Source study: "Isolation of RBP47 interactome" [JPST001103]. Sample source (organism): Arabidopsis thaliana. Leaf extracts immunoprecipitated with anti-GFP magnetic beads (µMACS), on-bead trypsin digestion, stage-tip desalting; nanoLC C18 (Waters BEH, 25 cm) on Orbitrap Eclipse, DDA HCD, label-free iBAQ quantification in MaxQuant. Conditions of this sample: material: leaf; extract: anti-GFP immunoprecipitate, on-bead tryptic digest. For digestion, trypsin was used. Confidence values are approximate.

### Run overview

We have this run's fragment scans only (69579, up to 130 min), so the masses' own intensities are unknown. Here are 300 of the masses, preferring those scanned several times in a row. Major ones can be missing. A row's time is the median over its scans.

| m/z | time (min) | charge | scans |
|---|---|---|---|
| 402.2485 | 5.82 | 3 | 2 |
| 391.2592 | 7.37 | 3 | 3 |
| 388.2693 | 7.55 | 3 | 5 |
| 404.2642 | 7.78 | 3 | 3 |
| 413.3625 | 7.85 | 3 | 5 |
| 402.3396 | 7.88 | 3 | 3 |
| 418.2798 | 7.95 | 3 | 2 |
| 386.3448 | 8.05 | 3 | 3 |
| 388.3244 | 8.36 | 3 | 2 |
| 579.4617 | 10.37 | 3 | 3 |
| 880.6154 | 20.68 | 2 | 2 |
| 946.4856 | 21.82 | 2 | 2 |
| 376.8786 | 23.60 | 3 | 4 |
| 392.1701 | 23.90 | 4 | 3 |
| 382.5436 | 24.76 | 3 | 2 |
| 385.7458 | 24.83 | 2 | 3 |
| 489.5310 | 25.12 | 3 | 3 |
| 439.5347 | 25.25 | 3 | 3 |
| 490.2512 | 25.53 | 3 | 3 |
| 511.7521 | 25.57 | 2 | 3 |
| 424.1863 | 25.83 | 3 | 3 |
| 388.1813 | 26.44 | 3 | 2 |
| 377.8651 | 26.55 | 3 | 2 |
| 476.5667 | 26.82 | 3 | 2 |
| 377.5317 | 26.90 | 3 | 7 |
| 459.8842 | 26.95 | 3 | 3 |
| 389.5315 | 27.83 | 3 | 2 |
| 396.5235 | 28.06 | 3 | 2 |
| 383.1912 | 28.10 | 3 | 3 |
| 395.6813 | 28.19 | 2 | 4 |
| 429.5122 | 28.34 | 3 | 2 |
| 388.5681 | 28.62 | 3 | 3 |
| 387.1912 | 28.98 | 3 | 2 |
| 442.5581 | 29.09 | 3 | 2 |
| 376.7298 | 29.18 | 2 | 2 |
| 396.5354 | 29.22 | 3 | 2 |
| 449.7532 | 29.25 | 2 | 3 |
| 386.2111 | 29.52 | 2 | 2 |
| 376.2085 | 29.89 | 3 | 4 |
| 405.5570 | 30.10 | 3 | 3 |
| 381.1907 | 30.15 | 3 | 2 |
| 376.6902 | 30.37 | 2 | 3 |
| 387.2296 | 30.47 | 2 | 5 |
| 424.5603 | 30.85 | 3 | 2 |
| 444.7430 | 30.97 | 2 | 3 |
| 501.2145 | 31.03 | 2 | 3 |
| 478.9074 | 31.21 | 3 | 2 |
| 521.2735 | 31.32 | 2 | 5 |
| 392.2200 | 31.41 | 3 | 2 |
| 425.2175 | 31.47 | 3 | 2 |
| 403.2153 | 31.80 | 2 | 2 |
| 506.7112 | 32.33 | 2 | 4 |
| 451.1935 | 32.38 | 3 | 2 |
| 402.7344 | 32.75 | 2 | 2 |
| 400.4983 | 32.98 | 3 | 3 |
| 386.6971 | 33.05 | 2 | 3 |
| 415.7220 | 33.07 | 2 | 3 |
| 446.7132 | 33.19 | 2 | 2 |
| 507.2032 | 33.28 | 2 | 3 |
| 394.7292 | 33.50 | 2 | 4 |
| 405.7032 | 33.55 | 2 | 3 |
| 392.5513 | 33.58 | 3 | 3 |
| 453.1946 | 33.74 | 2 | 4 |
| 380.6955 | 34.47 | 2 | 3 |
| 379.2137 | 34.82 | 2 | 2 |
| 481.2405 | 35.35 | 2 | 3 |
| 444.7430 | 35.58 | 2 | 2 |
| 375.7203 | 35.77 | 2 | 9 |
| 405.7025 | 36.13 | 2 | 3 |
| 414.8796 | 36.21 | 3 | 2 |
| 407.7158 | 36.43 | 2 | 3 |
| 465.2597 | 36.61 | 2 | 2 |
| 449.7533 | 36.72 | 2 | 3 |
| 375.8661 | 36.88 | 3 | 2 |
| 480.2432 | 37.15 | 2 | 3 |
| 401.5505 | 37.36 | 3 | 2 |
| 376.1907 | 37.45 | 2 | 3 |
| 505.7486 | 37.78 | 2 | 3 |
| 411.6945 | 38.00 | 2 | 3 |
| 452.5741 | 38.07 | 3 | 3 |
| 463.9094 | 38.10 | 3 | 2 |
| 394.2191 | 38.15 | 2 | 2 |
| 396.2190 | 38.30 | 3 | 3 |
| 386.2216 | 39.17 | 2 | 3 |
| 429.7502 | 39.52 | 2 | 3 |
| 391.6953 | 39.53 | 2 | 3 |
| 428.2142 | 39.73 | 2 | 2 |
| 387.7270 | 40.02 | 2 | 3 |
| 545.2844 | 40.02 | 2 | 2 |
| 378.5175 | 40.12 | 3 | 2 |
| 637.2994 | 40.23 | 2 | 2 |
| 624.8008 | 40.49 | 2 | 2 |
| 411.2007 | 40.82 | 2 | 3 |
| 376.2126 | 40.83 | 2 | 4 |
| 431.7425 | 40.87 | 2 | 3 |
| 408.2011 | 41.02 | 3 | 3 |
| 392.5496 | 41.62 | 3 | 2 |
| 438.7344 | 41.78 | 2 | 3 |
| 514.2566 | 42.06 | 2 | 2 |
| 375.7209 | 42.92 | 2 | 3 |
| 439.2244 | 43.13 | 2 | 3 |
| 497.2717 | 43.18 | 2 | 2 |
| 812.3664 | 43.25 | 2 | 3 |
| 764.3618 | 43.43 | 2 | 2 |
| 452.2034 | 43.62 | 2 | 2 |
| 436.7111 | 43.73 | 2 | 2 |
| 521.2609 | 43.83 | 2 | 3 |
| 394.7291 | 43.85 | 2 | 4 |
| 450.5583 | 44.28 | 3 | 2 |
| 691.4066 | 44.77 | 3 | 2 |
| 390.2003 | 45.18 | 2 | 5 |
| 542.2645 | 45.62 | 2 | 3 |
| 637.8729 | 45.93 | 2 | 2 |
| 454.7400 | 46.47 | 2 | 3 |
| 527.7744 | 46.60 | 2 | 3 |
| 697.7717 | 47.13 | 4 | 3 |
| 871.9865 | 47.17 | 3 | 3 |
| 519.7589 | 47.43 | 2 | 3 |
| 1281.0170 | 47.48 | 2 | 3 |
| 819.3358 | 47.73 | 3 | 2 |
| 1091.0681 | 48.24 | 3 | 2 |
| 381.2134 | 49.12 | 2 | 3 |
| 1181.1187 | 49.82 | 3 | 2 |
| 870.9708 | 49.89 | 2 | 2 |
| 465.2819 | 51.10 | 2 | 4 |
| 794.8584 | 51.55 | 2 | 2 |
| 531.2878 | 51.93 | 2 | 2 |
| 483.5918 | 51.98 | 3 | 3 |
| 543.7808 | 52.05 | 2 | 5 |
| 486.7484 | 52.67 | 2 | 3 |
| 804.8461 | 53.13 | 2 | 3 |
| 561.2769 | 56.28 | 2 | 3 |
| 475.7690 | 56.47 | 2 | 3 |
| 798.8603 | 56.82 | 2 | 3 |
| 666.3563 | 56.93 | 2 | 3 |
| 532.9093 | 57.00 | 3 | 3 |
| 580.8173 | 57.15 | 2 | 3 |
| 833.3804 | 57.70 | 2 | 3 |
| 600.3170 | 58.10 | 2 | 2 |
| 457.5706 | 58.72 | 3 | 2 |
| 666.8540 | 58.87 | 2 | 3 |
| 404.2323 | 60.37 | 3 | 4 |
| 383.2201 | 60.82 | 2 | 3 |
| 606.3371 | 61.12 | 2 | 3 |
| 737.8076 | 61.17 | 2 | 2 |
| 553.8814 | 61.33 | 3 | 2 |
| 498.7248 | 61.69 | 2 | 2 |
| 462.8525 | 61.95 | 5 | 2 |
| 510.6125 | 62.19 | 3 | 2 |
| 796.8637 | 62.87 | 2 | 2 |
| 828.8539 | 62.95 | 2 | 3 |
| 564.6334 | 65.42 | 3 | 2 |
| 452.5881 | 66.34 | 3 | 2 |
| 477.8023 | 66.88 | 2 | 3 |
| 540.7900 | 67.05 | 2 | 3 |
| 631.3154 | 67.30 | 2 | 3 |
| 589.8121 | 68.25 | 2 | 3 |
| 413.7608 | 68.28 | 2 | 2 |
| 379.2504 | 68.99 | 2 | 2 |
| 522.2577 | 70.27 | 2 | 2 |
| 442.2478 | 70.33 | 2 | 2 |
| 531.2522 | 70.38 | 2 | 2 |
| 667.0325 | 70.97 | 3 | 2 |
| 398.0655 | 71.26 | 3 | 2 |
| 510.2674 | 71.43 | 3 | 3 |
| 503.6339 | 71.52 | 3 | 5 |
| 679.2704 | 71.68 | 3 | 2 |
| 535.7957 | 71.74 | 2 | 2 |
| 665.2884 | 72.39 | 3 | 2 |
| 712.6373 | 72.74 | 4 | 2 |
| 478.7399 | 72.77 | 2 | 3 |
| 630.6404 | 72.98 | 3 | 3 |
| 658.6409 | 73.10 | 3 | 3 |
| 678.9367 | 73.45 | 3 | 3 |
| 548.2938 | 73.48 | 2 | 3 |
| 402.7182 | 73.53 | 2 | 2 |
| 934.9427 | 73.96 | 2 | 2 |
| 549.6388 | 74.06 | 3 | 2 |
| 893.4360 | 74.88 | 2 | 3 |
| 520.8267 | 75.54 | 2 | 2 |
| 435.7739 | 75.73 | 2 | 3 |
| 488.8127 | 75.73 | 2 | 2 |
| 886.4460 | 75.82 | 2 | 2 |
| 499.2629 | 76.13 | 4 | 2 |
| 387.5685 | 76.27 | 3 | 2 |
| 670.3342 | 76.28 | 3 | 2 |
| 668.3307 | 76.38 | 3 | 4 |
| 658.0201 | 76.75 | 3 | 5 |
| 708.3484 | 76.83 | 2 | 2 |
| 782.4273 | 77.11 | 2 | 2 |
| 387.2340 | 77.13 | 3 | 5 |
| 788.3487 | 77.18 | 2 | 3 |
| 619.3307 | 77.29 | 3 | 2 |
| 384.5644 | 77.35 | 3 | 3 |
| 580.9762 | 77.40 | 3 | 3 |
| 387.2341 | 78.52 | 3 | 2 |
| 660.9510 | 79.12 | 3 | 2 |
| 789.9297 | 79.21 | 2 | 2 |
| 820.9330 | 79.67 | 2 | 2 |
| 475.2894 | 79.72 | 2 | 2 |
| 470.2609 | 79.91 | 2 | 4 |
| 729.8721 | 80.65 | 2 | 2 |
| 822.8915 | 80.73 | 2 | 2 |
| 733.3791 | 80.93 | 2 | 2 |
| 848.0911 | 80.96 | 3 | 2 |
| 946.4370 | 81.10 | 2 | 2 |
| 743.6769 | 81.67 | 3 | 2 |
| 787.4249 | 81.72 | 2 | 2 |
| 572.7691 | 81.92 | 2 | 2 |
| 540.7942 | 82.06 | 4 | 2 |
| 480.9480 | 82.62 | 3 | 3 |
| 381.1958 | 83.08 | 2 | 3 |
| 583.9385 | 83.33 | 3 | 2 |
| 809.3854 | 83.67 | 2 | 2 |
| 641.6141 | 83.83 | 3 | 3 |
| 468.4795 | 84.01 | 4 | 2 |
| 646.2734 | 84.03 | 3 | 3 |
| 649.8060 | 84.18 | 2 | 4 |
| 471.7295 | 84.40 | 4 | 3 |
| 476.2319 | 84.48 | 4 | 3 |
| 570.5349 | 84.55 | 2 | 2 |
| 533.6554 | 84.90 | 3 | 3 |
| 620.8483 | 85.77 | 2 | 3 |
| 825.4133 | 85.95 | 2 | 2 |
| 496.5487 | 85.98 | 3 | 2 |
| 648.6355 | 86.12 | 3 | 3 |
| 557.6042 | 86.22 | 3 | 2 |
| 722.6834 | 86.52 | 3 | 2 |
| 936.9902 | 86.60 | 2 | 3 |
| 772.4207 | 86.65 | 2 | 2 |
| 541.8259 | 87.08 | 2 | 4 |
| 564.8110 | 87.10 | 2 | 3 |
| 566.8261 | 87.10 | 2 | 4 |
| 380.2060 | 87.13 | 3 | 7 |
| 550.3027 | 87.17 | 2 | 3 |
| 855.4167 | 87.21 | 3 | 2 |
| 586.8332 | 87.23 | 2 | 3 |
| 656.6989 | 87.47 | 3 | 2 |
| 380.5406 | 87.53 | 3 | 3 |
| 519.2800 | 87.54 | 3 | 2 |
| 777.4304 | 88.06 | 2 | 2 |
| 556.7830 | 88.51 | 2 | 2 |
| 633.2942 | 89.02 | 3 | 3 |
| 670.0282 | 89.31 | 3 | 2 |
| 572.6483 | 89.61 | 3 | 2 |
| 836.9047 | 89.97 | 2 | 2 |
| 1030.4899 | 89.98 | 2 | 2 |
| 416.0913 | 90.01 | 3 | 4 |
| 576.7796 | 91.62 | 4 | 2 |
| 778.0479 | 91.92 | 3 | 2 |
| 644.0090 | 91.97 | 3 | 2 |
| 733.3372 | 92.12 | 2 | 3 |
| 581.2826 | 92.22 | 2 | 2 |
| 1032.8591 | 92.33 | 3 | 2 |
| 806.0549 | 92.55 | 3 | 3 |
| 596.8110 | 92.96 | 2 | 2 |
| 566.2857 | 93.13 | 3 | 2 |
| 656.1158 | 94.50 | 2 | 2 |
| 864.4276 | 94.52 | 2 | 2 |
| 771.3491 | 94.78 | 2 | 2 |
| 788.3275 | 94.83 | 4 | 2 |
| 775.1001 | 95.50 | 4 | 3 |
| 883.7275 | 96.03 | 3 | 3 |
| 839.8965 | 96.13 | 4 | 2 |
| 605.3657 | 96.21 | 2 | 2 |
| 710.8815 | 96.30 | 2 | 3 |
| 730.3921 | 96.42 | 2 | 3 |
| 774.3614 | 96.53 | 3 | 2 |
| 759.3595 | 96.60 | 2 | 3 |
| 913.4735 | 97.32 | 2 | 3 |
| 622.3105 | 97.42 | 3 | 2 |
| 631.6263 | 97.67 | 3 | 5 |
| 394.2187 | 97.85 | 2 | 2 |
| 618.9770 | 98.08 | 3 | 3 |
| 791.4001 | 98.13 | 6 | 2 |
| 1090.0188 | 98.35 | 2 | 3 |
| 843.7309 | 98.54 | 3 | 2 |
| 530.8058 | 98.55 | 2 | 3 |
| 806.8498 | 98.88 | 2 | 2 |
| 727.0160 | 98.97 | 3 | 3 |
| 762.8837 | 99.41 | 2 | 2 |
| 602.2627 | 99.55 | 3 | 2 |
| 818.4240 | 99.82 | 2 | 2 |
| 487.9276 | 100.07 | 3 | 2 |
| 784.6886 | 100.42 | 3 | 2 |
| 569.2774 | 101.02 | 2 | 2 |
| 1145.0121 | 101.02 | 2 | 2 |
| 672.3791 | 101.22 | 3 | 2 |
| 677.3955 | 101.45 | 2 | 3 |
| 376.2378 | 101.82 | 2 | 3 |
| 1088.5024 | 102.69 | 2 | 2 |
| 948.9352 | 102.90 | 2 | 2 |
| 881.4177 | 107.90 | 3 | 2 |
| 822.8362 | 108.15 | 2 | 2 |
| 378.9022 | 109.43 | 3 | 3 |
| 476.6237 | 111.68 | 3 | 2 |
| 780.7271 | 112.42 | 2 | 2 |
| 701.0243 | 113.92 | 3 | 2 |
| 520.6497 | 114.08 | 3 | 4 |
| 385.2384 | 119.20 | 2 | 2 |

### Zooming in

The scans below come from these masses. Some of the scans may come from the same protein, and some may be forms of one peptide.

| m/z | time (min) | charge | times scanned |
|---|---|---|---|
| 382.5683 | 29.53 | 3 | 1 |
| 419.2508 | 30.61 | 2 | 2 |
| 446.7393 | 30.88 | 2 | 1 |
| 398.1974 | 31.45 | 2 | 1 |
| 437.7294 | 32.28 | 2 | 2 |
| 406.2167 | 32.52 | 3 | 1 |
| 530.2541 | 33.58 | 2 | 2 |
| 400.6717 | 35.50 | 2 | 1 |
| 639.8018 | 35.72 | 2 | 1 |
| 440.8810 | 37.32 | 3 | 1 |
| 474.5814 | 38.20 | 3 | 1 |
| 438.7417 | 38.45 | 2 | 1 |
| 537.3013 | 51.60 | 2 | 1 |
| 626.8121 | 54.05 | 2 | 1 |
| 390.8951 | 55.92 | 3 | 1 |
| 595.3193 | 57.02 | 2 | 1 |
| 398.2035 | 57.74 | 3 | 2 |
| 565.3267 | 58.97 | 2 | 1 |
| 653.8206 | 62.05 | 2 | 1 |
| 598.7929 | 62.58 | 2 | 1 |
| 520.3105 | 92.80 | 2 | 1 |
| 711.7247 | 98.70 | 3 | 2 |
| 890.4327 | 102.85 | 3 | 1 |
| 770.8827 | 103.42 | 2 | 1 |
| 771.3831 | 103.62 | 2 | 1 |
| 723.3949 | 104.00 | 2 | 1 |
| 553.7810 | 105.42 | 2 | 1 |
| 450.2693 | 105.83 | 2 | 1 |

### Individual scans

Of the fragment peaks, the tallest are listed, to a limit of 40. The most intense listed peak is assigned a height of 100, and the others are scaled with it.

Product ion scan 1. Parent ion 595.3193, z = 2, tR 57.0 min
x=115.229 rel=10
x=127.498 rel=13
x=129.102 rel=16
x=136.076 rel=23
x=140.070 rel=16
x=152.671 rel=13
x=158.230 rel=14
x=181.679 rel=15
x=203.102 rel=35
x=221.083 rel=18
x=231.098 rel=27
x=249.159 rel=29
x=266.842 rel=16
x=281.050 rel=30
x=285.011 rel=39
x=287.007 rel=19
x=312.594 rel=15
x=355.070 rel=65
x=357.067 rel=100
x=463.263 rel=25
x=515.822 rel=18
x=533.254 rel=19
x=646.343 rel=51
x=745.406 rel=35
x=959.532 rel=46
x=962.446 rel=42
Peak labels: 129.102 [y1-H2O]; 203.102 [a2]; 231.098 [b2]; 533.254 [y5]; 646.343 [y6]; 745.406 [y7]; 959.532 [y9]
Sequences that fit:
* TETLVLEGEAK | 0.90
From: AT3G11930 protein (At3g11930, B9DG73)

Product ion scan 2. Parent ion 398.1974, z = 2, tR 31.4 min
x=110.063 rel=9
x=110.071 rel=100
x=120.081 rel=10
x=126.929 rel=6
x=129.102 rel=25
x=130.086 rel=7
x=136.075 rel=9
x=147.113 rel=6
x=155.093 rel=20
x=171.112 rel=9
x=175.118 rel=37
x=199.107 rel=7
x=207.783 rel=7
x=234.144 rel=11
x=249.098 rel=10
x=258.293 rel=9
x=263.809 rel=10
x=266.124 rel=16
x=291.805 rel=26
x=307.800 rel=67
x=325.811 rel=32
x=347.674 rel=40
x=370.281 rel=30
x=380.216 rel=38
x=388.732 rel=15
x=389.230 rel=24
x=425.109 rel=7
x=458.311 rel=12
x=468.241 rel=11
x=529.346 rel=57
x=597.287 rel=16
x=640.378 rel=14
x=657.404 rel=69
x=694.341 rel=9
Peak labels: 120.081 [imm. F]; 129.102 [y1-H2O]; 130.086 [y1-NH3]; 147.113 [y1]; 171.112 [a2]; 199.107 [b2]; 234.144 [y2]; 347.674 [y6++]; 468.241 [y4]; 597.287 [y5]; 694.341 [y6]
Sequences that fit:
* TPESFSK | 0.98
From: At5g46840 (MZA15.26, Q9LUK6)

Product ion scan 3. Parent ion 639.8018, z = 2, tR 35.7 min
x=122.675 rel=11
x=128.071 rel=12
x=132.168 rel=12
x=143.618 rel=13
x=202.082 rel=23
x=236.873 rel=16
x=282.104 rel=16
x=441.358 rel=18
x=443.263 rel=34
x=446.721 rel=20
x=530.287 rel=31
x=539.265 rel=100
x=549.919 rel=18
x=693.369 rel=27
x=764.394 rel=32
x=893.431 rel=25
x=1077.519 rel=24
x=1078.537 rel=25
Peak labels: 202.082 [b2]; 282.104 [b3-NH3]; 443.263 [y4]; 530.287 [y5]; 539.265 [y10++]; 693.369 [y6]; 764.394 [y7]; 893.431 [y8]; 1077.519 [y10]
Sequences that fit:
* SNPSEAYSPAQK | 0.99
From: At5g46840 (MZA15.26, Q9LUK6)

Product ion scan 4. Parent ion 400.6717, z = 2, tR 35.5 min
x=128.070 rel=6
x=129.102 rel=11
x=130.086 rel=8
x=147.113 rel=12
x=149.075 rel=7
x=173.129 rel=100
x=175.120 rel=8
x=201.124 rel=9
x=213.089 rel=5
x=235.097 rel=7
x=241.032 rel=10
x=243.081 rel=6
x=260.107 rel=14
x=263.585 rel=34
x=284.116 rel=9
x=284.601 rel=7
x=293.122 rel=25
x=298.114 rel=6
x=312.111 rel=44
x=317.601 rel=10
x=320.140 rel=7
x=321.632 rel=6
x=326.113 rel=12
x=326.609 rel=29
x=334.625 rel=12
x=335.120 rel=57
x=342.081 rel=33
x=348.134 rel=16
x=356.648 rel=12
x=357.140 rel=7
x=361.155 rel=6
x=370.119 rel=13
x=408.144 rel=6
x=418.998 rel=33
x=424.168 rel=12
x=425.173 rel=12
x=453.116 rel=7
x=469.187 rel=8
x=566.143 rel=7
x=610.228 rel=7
Peak labels: none
Sequences that fit: none found

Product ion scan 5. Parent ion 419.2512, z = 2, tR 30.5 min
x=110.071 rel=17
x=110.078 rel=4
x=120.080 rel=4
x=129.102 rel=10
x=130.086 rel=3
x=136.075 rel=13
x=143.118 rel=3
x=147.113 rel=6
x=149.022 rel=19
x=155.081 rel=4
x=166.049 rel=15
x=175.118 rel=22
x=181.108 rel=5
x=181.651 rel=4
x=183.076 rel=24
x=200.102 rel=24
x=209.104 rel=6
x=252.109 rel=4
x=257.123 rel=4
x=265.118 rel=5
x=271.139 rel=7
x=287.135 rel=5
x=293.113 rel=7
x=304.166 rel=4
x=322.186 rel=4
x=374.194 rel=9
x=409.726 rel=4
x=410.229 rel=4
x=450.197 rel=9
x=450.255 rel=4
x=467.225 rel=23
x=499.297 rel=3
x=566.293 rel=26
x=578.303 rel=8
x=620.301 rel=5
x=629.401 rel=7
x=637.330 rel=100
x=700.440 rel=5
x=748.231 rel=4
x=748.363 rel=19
Peak labels: 110.071 [imm. H]; 129.102 [y1-H2O]; 130.086 [y1-NH3]; 147.113 [y1]; 181.108 [a2]; 209.104 [b2]; 322.186 [b3]; 450.255 [b4]; 499.297 [y4-NH3]; 578.303 [b5]; 629.401 [y5]; 700.440 [y6]
Sequences that fit:
* HAIQQLK | 0.90
From: Protein unc-13 homolog (PATROL1, Q8RX56)

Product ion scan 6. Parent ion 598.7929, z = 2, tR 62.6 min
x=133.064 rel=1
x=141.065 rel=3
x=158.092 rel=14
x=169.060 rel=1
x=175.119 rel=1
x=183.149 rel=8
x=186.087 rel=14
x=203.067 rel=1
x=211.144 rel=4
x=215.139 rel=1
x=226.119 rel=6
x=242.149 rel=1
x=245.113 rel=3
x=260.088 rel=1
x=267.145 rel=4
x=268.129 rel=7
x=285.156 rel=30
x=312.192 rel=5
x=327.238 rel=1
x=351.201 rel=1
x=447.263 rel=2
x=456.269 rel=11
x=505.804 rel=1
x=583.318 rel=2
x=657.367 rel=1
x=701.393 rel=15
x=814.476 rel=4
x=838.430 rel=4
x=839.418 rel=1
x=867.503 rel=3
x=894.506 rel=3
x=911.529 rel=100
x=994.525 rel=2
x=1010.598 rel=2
Peak labels: 203.067 [b2]; 260.088 [b3]; 838.430 [y7]; 994.525 [y9]
Sequences that fit:
* SDGVNTSLFEK | 0.90
From: Vacuolar protein sorting-associated protein 51 homolog (VPS51, Q0WQ75)
Looks chimeric with: NAVPITPTLNR [z=2] - 175.119 [y1]; 186.087 [b2]; 285.156 [b3]; 701.393 [y6]; 814.476 [y7]; 911.529 [y8]; 1010.598 [y9]

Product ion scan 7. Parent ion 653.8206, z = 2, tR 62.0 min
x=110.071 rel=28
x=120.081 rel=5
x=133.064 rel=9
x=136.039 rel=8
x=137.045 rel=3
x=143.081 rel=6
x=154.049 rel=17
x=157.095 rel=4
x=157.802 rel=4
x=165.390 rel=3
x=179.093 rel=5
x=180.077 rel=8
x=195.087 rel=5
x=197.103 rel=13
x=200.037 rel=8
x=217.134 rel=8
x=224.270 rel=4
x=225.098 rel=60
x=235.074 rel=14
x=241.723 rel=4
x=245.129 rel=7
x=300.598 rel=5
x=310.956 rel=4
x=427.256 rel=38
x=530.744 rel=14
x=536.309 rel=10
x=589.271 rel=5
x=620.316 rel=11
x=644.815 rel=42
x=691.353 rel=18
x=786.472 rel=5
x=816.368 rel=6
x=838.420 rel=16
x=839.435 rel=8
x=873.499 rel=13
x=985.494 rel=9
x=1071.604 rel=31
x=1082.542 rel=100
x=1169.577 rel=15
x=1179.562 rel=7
Peak labels: 110.071 [imm. H]; 120.081 [imm. F]; 197.103 [a2]; 217.134 [int(PF-CO)]; 225.098 [b2]; 245.129 [int(PF)]; 620.316 [y5]; 644.815 [prec-H2O++]; 691.353 [y6]; 838.420 [y7]; 985.494 [y8]; 1082.542 [y9]; 1169.577 [y10]
Sequences that fit:
* HSPFFAGYRPQ | 0.99
From: Elongation factor Tu, chloroplastic (TUFA, P17745)

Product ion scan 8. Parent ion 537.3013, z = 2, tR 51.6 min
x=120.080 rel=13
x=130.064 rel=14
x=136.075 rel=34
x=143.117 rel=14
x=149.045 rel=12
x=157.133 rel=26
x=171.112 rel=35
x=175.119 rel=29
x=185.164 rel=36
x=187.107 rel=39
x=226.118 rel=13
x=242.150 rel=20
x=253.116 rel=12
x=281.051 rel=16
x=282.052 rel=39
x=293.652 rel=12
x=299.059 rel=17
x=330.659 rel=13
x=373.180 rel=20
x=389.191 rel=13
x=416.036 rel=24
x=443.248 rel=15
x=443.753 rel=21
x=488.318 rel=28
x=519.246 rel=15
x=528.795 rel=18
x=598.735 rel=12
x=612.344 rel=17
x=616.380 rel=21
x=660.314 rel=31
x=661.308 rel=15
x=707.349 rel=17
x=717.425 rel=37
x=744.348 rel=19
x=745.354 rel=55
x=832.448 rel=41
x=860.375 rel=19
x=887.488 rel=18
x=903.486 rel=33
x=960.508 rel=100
Peak labels: 143.117 [a2]; 171.112 [b2]; 175.119 [y1]; 242.150 [b3]; 443.248 [y8-H2O++]; 488.318 [y4]; 616.380 [y5]; 717.425 [y6]; 832.448 [y7]; 903.486 [y8]; 960.508 [y9]
Sequences that fit:
* LGADTQTLVR | 0.99
From: Protein unc-13 homolog (PATROL1, Q8RX56)

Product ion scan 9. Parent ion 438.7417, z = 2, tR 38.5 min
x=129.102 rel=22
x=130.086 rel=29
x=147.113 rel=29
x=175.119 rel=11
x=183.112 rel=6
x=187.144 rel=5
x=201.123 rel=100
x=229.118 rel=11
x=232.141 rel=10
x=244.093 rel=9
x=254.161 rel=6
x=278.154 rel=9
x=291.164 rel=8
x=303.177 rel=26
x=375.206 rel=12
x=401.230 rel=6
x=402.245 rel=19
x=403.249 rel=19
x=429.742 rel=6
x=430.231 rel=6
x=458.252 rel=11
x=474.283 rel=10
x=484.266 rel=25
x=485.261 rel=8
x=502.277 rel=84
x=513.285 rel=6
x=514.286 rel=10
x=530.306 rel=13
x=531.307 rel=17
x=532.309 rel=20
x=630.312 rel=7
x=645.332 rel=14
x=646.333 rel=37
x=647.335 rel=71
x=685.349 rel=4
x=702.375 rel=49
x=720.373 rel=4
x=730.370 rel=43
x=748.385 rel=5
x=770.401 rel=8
Peak labels: 129.102 [y1-H2O]; 130.086 [y1-NH3]; 147.113 [y1]; 254.161 [b2]; 278.154 [y2]; 291.164 [b5-H2O++]; 375.206 [y3]; 401.230 [b3]; 430.231 [prec-NH3++]; 474.283 [a4]; 484.266 [b4-H2O]; 502.277 [b4]; 702.375 [a6]; 720.373 [y6]; 730.370 [b6]
Sequences that fit:
* RPFTPMK | 0.99
From: Selenoprotein H (AXX17_At2g20090, A0A178VR88)
Looks chimeric with: DLDQVAGR [z=2] - 175.119 [y1]; 229.118 [b2]; 232.141 [y2]; 303.177 [y3]; 402.245 [y4]; 530.306 [y5]; 645.332 [y6]

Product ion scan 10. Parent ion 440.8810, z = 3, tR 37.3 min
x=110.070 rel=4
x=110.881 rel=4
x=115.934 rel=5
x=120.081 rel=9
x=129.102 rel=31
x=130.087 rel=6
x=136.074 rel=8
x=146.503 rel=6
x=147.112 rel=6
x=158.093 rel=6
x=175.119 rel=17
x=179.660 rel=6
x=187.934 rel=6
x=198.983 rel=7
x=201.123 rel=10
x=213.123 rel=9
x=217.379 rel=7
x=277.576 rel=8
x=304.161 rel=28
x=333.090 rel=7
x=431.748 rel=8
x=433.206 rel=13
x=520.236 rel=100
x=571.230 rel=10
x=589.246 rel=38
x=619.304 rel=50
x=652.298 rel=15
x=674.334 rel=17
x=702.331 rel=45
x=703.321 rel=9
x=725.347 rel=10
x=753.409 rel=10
Peak labels: 158.093 [y1-NH3]; 175.119 [y1]; 304.161 [y2]; 433.206 [y3]; 520.236 [y4]; 571.230 [b5-H2O]; 589.246 [b5]; 619.304 [y5]; 674.334 [a6]; 702.331 [b6]
Sequences that fit:
* KSDEEIVSEER | 0.99
From: Uncharacterized protein (MGO3.1, Q9LVH1)

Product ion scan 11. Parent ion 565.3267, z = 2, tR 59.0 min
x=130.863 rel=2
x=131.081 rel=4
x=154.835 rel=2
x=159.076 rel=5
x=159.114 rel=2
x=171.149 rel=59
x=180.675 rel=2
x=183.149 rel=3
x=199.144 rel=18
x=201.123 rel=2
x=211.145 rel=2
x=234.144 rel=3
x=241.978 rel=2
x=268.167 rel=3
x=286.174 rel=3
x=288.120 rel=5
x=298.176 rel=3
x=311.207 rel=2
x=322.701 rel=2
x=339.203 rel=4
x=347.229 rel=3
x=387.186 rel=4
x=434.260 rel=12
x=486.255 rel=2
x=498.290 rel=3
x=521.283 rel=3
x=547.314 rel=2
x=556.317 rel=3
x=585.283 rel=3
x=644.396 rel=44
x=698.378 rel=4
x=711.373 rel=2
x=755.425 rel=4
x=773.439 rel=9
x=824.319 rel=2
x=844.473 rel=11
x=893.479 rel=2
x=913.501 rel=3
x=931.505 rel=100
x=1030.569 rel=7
Peak labels: 131.081 [int(SA-CO)]; 159.076 [int(SA)]; 171.149 [a2]; 183.149 [int(PI-CO)]; 199.144 [b2]; 201.123 [int(IS)]; 211.145 [int(PI)]; 234.144 [y2]; 268.167 [b3-H2O]; 286.174 [b3]; 288.120 [int(SAE)]; 298.176 [int(PIS)]; 322.701 [y6++]; 339.203 [b4-H2O]; 347.229 [y3]; 387.186 [int(VSAE)]; 434.260 [y4]; 486.255 [b5]; 498.290 [int(PISLS)]; 556.317 [prec-H2O++]; 644.396 [y6]; 755.425 [y7-H2O]; 773.439 [y7]; 844.473 [y8]; 913.501 [y9-H2O]; 931.505 [y9]; 1030.569 [y10]
Sequences that fit:
* VVSAEPISLSK | 0.99
From: Uncharacterized protein (MGO3.1, Q9LVH1)

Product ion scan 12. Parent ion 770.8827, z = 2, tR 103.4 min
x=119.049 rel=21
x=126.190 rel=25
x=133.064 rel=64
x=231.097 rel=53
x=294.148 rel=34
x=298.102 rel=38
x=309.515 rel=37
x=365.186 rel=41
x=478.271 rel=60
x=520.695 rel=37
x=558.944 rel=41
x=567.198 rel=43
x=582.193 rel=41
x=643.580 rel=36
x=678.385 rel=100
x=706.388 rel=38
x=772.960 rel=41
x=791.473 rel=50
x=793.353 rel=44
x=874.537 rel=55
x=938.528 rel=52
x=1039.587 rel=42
Peak labels: 231.097 [a2]; 294.148 [y2]; 298.102 [b3-H2O]; 365.186 [y3]; 478.271 [y4]; 678.385 [y6]; 791.473 [y7]; 874.537 [y8-CH4SO]; 1039.587 [y9]
Sequences that fit:
* EEGGETFISLLAM(ox)K | 0.99
From: Selenoprotein H (AXX17_At2g20090, A0A178VR88)

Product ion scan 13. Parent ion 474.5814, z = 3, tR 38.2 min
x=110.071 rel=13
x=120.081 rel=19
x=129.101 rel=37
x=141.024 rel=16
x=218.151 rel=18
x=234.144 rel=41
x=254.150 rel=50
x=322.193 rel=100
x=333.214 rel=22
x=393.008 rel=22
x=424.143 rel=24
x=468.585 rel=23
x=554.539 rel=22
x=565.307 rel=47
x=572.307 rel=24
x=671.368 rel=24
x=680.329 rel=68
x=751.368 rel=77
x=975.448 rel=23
Peak labels: 129.101 [b2++]; 234.144 [y2]; 333.214 [y3]; 468.585 [prec-H2O+++]; 565.307 [y5]; 572.307 [b5]; 671.368 [b6]; 680.329 [y6]; 751.368 [y7]
Sequences that fit:
* KKADEVADTMVSK | 0.99
From: At5g46840 (MZA15.26, Q9LUK6)

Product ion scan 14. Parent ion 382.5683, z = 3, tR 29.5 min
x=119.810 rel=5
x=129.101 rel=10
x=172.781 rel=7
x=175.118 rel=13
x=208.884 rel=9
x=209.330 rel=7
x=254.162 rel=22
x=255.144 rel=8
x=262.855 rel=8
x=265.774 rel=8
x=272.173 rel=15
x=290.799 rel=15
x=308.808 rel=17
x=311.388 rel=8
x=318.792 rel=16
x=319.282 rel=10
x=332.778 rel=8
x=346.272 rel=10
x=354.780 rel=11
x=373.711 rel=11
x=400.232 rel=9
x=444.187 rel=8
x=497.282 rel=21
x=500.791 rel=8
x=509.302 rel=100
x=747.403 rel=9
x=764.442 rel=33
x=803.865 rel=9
Peak labels: 175.118 [y1]; 254.162 [y2-H2O]; 255.144 [y2-NH3]; 272.173 [y2]; 400.232 [y3]; 497.282 [y4]; 500.791 [y9-NH3++]; 509.302 [y9++]; 747.403 [y7-NH3]; 764.442 [y7]
Sequences that fit:
* KPRPVAPQPR | 0.99
From: Probable mediator of RNA polymerase II transcription subunit 26c (MED26C, F4KFC7)

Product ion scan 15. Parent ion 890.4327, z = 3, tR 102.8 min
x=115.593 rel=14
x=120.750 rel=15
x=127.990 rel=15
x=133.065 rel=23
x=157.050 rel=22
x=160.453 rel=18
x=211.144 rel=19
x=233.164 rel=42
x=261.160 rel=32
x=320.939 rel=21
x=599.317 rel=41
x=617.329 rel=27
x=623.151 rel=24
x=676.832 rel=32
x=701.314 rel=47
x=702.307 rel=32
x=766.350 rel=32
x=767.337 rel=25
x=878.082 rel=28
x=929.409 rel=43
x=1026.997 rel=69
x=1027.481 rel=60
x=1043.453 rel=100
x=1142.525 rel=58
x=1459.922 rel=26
Peak labels: 211.144 [int(PL)]; 233.164 [a2]; 261.160 [b2]; 599.317 [b6-H2O]; 617.329 [b6]; 676.832 [y11++]; 701.314 [int(PPTFEE)]; 766.350 [y6]; 929.409 [y7]; 1026.997 [y17++]; 1043.453 [y8]; 1142.525 [y9]
Sequences that fit:
* FITPSAPPTFEEPLVNYNQDAYR | 0.90
From: Eukaryotic translation initiation factor 3 subunit L (Q8H152)

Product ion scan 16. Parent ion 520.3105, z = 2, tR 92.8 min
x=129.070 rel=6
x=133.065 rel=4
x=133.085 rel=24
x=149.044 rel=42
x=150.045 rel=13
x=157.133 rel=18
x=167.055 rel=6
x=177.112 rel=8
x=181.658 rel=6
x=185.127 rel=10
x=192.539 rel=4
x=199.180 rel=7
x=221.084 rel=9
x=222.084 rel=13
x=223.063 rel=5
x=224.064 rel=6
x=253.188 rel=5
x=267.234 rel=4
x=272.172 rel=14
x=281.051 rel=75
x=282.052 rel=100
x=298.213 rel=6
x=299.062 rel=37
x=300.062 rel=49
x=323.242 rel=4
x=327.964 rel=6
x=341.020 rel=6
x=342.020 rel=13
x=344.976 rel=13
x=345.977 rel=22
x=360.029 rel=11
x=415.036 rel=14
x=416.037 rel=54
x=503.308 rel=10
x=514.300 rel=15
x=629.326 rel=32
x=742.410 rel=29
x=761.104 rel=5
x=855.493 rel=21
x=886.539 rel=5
Peak labels: 157.133 [a2]; 185.127 [b2]; 272.172 [y2]; 298.213 [b3]; 514.300 [y4]; 629.326 [y5]; 742.410 [y6]; 855.493 [y7]
Sequences that fit:
* ALLIDLEPR | 0.99
From: Tubulin gamma-2 chain (TUBG2, P38558) (or a close relative)

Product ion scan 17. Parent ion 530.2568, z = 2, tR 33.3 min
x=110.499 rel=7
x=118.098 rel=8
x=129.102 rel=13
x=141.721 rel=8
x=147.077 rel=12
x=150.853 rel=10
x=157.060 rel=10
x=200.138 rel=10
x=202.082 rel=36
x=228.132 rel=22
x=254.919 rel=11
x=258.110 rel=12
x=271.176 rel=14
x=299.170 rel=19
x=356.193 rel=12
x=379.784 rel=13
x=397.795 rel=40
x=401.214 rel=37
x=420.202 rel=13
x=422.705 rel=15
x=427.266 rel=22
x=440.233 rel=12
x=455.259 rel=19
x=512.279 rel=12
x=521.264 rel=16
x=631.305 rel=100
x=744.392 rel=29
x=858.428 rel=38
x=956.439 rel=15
Peak labels: 200.138 [int(NI-CO)]; 202.082 [b2]; 228.132 [int(NI)]; 401.214 [y3]; 631.305 [y5]; 744.392 [y6]; 858.428 [y7]
Sequences that fit:
* NSNITEPER | 0.99
From: Probable mediator of RNA polymerase II transcription subunit 26c (MED26C, F4KFC7)

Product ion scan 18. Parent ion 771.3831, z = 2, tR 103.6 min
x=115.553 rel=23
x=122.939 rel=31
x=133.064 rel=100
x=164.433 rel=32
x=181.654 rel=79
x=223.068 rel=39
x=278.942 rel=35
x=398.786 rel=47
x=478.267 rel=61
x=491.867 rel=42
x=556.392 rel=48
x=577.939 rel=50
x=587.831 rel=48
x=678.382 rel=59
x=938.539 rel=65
Peak labels: 478.267 [y4]; 678.382 [y6]; 938.539 [y8]
Sequences that fit:
* EEGGETFISLLAM(ox)K as its M+1 isotope | 0.60
From: Selenoprotein H (AXX17_At2g20090, A0A178VR88), if the peptide is right

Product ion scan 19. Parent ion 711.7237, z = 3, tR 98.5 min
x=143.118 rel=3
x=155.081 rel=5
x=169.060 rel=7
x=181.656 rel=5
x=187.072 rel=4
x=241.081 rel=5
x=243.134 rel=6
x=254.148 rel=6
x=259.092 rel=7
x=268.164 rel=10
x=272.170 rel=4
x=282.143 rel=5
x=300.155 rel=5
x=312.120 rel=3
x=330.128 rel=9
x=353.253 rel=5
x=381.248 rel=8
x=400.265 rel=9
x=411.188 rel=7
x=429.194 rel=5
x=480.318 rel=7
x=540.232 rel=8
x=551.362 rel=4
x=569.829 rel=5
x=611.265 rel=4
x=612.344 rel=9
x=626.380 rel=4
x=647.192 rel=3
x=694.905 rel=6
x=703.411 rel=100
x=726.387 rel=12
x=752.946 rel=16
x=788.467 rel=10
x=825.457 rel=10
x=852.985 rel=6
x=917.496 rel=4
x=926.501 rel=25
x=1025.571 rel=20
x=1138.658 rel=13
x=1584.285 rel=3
Peak labels: 155.081 [int(PG)]; 169.060 [b2-H2O]; 187.072 [b2]; 241.081 [int(EE-H2O)]; 243.134 [int(LE)]; 254.148 [int(VPG)]; 259.092 [int(EE)]; 268.164 [int(AVP)]; 272.170 [y2]; 282.143 [b3-H2O]; 300.155 [b3]; 312.120 [int(EEA-H2O)]; 330.128 [int(EEA)]; 381.248 [int(PGII)]; 400.265 [y3]; 411.188 [b4-H2O]; 429.194 [b4]; 480.318 [int(PGIIV)]; 540.232 [b5-H2O]; 569.829 [y10++]; 611.265 [b6-H2O]; 612.344 [y5]; 626.380 [y11++]; 694.905 [y13-NH3++]; 703.411 [y13++]; 726.387 [y6]; 752.946 [y14++]; 788.467 [y15++]; 825.457 [y7]; 852.985 [y16++]; 917.496 [y17++]; 926.501 [y8]; 1025.571 [y9]; 1138.658 [y10]
Sequences that fit:
* EGLEEAVPGIIVTVNPDKPR | 0.99
From: Selenoprotein H (AXX17_At2g20090, A0A178VR88)

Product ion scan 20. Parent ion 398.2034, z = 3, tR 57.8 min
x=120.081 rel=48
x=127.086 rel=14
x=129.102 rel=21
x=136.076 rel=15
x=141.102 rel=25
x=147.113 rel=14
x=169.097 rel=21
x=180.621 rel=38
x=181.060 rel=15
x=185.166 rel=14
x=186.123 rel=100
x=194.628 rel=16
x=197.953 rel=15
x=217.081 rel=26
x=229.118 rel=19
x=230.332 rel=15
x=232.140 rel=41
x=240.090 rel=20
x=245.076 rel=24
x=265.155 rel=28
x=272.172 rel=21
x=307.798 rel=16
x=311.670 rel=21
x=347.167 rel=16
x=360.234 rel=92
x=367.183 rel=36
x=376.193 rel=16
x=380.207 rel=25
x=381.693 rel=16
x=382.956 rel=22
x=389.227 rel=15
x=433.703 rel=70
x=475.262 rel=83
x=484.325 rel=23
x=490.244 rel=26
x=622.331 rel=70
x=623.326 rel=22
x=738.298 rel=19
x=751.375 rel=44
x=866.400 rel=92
Peak labels: 120.081 [imm. F]; 129.102 [y1-H2O]; 147.113 [y1]; 180.621 [y3++]; 186.123 [a2]; 217.081 [int(DE-CO)]; 229.118 [int(ID)]; 245.076 [int(DE)]; 311.670 [y5++]; 360.234 [y3]; 367.183 [y6-H2O++]; 376.193 [y6++]; 433.703 [y7++]; 475.262 [y4]; 490.244 [y8++]; 622.331 [y5]; 751.375 [y6]; 866.400 [y7]
Sequences that fit:
* NVIDEFDGRK | 0.99
From: Uncharacterized protein (MGO3.1, Q9LVH1)

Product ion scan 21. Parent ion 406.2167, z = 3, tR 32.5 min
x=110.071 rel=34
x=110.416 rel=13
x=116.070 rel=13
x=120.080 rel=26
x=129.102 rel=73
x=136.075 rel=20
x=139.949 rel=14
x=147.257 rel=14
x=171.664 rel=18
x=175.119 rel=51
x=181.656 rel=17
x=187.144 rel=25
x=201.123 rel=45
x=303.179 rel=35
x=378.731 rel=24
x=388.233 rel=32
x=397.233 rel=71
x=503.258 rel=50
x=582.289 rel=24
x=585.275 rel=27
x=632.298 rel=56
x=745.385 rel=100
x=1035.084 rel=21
Peak labels: 175.119 [y1]; 303.179 [y2]; 503.258 [y4]; 632.298 [y5]; 745.385 [y6]
Sequences that fit:
* VNEKLEAEQR as its M+1 isotope | 0.99
From: Uncharacterized protein (MGO3.1, Q9LVH1)

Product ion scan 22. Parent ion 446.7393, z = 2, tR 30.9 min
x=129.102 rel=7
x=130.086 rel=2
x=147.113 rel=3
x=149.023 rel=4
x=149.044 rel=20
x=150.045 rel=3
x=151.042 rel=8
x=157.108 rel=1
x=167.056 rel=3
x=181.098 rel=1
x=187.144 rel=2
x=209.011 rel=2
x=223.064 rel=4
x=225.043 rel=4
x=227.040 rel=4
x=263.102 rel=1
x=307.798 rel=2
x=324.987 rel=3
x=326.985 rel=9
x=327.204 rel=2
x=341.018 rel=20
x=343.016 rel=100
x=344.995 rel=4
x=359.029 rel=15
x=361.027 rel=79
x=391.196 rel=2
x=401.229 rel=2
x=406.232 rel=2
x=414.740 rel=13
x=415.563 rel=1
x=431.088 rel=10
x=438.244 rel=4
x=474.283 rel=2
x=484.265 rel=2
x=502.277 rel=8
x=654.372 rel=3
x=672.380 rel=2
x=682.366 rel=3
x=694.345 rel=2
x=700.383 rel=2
Relative to scan 9, this peptide measures about 16.00 Da heavier. The peaks in common include that scan's b3, b4 and y1. Moved by the same mass: scan 9's y3 to 391.196.
Peak labels: 129.102 [y1-H2O]; 130.086 [y1-NH3]; 147.113 [y1]; 327.204 [y3-CH4SO]; 391.196 [y3]; 401.229 [b3]; 414.740 [prec-CH4SO++]; 474.283 [a4]; 484.265 [b4-H2O]; 502.277 [b4]; 682.366 [b6-CH4SO]
Sequences that fit:
* RPFTPM(ox)K | 0.90
From: Selenoprotein H (AXX17_At2g20090, A0A178VR88)

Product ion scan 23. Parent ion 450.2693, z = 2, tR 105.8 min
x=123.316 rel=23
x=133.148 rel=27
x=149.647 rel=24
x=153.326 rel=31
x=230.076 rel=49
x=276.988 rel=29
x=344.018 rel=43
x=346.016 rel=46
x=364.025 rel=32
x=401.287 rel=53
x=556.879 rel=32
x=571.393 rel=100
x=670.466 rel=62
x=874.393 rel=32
Peak labels: 230.076 [b2]; 401.287 [y3]; 571.393 [y5]; 670.466 [y6]
Sequences that fit:
* DNVGLLLR | 0.80
From: Elongation factor Tu, chloroplastic (TUFA, P17745), if the peptide is right

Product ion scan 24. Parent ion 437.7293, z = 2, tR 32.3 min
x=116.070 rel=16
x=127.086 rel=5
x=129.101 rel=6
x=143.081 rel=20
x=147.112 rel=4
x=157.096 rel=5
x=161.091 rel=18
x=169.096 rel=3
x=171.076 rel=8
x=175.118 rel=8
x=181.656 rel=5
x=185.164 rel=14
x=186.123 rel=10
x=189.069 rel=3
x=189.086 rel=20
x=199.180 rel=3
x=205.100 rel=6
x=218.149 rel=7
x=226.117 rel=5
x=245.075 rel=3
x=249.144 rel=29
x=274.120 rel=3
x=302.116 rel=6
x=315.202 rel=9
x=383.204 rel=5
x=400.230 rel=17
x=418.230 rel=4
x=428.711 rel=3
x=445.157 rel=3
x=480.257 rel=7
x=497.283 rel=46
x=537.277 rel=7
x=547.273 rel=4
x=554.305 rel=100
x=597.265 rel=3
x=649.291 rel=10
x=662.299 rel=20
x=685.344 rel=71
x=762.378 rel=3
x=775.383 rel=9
Peak labels: 129.101 [y1-H2O]; 147.112 [y1]; 185.164 [a2]; 218.149 [y2]; 418.230 [y4]; 547.273 [y5]; 662.299 [y6]; 775.383 [y7]
Sequences that fit:
* VLDEAEAK | 0.90
From: Small-subunit processome Utp12 domain-containing protein (At3g21540, A0A654FBA3)

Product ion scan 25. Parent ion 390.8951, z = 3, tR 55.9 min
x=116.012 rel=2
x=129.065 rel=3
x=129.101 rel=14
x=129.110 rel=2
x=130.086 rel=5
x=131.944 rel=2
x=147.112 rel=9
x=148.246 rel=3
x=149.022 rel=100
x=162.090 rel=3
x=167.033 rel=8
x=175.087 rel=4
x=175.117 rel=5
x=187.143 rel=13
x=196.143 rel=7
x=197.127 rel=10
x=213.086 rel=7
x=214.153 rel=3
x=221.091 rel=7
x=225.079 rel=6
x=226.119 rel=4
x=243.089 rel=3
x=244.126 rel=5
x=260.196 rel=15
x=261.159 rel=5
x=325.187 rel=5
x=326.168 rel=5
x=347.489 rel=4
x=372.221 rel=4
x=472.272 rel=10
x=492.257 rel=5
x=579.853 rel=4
Peak labels: none
Sequences that fit: no confident match

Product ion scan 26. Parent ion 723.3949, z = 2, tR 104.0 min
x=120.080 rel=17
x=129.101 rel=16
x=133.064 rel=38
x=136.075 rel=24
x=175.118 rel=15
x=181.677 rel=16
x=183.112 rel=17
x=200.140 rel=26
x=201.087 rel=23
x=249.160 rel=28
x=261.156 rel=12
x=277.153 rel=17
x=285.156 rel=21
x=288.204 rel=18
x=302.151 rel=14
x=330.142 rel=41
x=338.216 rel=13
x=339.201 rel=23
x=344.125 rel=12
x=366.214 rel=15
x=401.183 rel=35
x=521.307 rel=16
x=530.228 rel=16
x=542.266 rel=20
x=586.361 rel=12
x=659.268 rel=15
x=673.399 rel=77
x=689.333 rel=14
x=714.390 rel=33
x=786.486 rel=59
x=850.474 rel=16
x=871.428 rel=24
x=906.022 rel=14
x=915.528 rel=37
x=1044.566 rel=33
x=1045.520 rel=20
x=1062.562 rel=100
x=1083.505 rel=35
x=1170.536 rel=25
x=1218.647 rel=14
Peak labels: 120.080 [imm. F]; 129.101 [y1-H2O]; 200.140 [a2]; 261.156 [y2]; 285.156 [b3]; 344.125 [int(PDM)]; 366.214 [b4-H2O]; 521.307 [y4]; 542.266 [int(PDMVV)]; 689.333 [int(PDMVVF)]; 714.390 [prec-H2O++]; 850.474 [y7]; 1044.566 [y9-H2O]; 1045.520 [y9-NH3]; 1062.562 [y9]; 1218.647 [y11]
Sequences that fit:
* QVGVPDMVVFLNK | 0.99
From: Elongation factor Tu, chloroplastic (TUFA, P17745)

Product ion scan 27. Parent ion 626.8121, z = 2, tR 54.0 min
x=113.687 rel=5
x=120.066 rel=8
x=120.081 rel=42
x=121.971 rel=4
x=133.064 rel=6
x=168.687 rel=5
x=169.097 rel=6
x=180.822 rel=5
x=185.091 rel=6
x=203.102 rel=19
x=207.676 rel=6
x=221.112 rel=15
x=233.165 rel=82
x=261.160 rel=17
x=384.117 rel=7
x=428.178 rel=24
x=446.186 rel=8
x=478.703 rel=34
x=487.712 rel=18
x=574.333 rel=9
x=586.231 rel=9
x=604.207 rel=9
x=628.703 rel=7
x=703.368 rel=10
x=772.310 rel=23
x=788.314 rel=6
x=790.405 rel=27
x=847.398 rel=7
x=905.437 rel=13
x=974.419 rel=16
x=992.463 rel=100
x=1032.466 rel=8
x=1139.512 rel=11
Peak labels: 120.081 [imm. F]; 233.165 [a2]; 261.160 [b2]; 574.333 [y5]; 703.368 [y6]; 790.405 [y7]; 905.437 [y8]; 992.463 [y9]; 1139.512 [y10]
Sequences that fit:
* LFSDSESIQAR | 0.99
From: Vacuolar protein sorting-associated protein 51 homolog (VPS51, Q0WQ75)

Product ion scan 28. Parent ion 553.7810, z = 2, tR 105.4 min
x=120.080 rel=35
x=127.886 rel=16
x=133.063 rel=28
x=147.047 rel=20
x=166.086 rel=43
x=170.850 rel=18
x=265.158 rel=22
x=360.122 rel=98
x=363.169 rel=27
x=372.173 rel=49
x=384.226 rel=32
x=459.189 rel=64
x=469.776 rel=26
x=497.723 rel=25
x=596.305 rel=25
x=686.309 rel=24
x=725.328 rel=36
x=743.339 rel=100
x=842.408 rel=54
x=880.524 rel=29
Peak labels: 120.080 [imm. F]; 166.086 [y1]; 265.158 [y2]; 360.122 [int(PDM(ox))]; 384.226 [b4]; 459.189 [int(VPDM(ox))]; 596.305 [b6]; 725.328 [b7-H2O]; 743.339 [b7]; 842.408 [b8]
Sequences that fit:
* QVGVPDM(ox)VVF | 0.99
From: Elongation factor Tu, chloroplastic (TUFA, P17745)

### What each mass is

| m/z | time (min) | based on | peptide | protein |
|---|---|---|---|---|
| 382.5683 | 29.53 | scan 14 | KPRPVAPQPR | MED26C |
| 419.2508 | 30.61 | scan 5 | HAIQQLK | PATROL1 |
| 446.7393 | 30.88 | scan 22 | RPFTPM(ox)K | Selenoprotein H (A0A178VR88) |
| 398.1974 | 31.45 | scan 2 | TPESFSK | MZA15.26 |
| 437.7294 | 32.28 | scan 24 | VLDEAEAK | Small-subunit processome Utp12 domain-containing protein (A0A654FBA3) |
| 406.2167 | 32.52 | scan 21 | VNEKLEAEQR as its M+1 isotope | MGO3.1 |
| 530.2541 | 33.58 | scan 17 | NSNITEPER | MED26C |
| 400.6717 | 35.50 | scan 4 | unlabelled | - |
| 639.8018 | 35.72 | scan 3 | SNPSEAYSPAQK | MZA15.26 |
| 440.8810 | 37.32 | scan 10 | KSDEEIVSEER | MGO3.1 |
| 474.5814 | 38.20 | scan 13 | KKADEVADTMVSK | MZA15.26 |
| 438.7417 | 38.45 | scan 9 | RPFTPMK | Selenoprotein H (A0A178VR88) |
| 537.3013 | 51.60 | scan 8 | LGADTQTLVR | PATROL1 |
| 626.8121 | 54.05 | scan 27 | LFSDSESIQAR | VPS51 |
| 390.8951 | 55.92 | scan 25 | unlabelled | - |
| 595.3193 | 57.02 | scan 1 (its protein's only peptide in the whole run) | TETLVLEGEAK | AT3G11930 protein (B9DG73) (rests on one peptide) |
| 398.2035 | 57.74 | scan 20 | NVIDEFDGRK | MGO3.1 |
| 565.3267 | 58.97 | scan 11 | VVSAEPISLSK | MGO3.1 |
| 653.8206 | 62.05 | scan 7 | HSPFFAGYRPQ | TUFA |
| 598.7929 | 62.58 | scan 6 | SDGVNTSLFEK | VPS51 |
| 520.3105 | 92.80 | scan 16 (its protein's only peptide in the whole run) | ALLIDLEPR | TUBG2 (or a close relative) (rests on one peptide) |
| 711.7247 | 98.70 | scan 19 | EGLEEAVPGIIVTVNPDKPR | Selenoprotein H (A0A178VR88) |
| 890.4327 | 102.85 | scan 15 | FITPSAPPTFEEPLVNYNQDAYR | Eukaryotic translation initiation factor 3 subunit L (Q8H152) |
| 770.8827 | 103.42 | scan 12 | EEGGETFISLLAM(ox)K | Selenoprotein H (A0A178VR88) |
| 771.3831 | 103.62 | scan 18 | EEGGETFISLLAM(ox)K as its M+1 isotope (uncertain) | Selenoprotein H (A0A178VR88), if the peptide is right |
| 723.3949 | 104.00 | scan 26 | QVGVPDMVVFLNK | TUFA |
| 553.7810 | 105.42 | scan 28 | QVGVPDM(ox)VVF | TUFA |
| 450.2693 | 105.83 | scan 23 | DNVGLLLR (uncertain) | TUFA, if the peptide is right |

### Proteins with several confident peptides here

- Scans 2, 3 and 13: 3 peptides of At5g46840 (MZA15.26, Q9LUK6). These scans cover residues 148-160, 372-383 and 488-494 of its 501 residues.
- Scans 5 and 8: 2 peptides of Protein unc-13 homolog (PATROL1, Q8RX56). These scans cover residues 475-481 and 1067-1076 of its 1101 residues.
- Scans 6 and 27: 2 peptides of Vacuolar protein sorting-associated protein 51 homolog (VPS51, Q0WQ75). These scans cover residues 130-140 and 220-230 of its 780 residues.
- Scans 7, 26 and 28: 3 peptides of Elongation factor Tu, chloroplastic (TUFA, P17745). These scans cover residues 192-204 and 397-407 of its 476 residues. Scan 23 may belong here too.
- Scans 9, 12, 19 and 22: 3 peptides of Selenoprotein H (AXX17_At2g20090, A0A178VR88). These scans cover residues 123-142 and 150-170 of its 186 residues. Scan 18 may belong here too.
- Scans 10, 11, 20 and 21: 4 peptides of Uncharacterized protein (MGO3.1, Q9LVH1). These scans cover residues 8-18, 87-96, 133-142 and 252-262 of its 292 residues.
- Scans 14 and 17: 2 peptides of Probable mediator of RNA polymerase II transcription subunit 26c (MED26C, F4KFC7). These scans cover residues 252-270 of its 353 residues.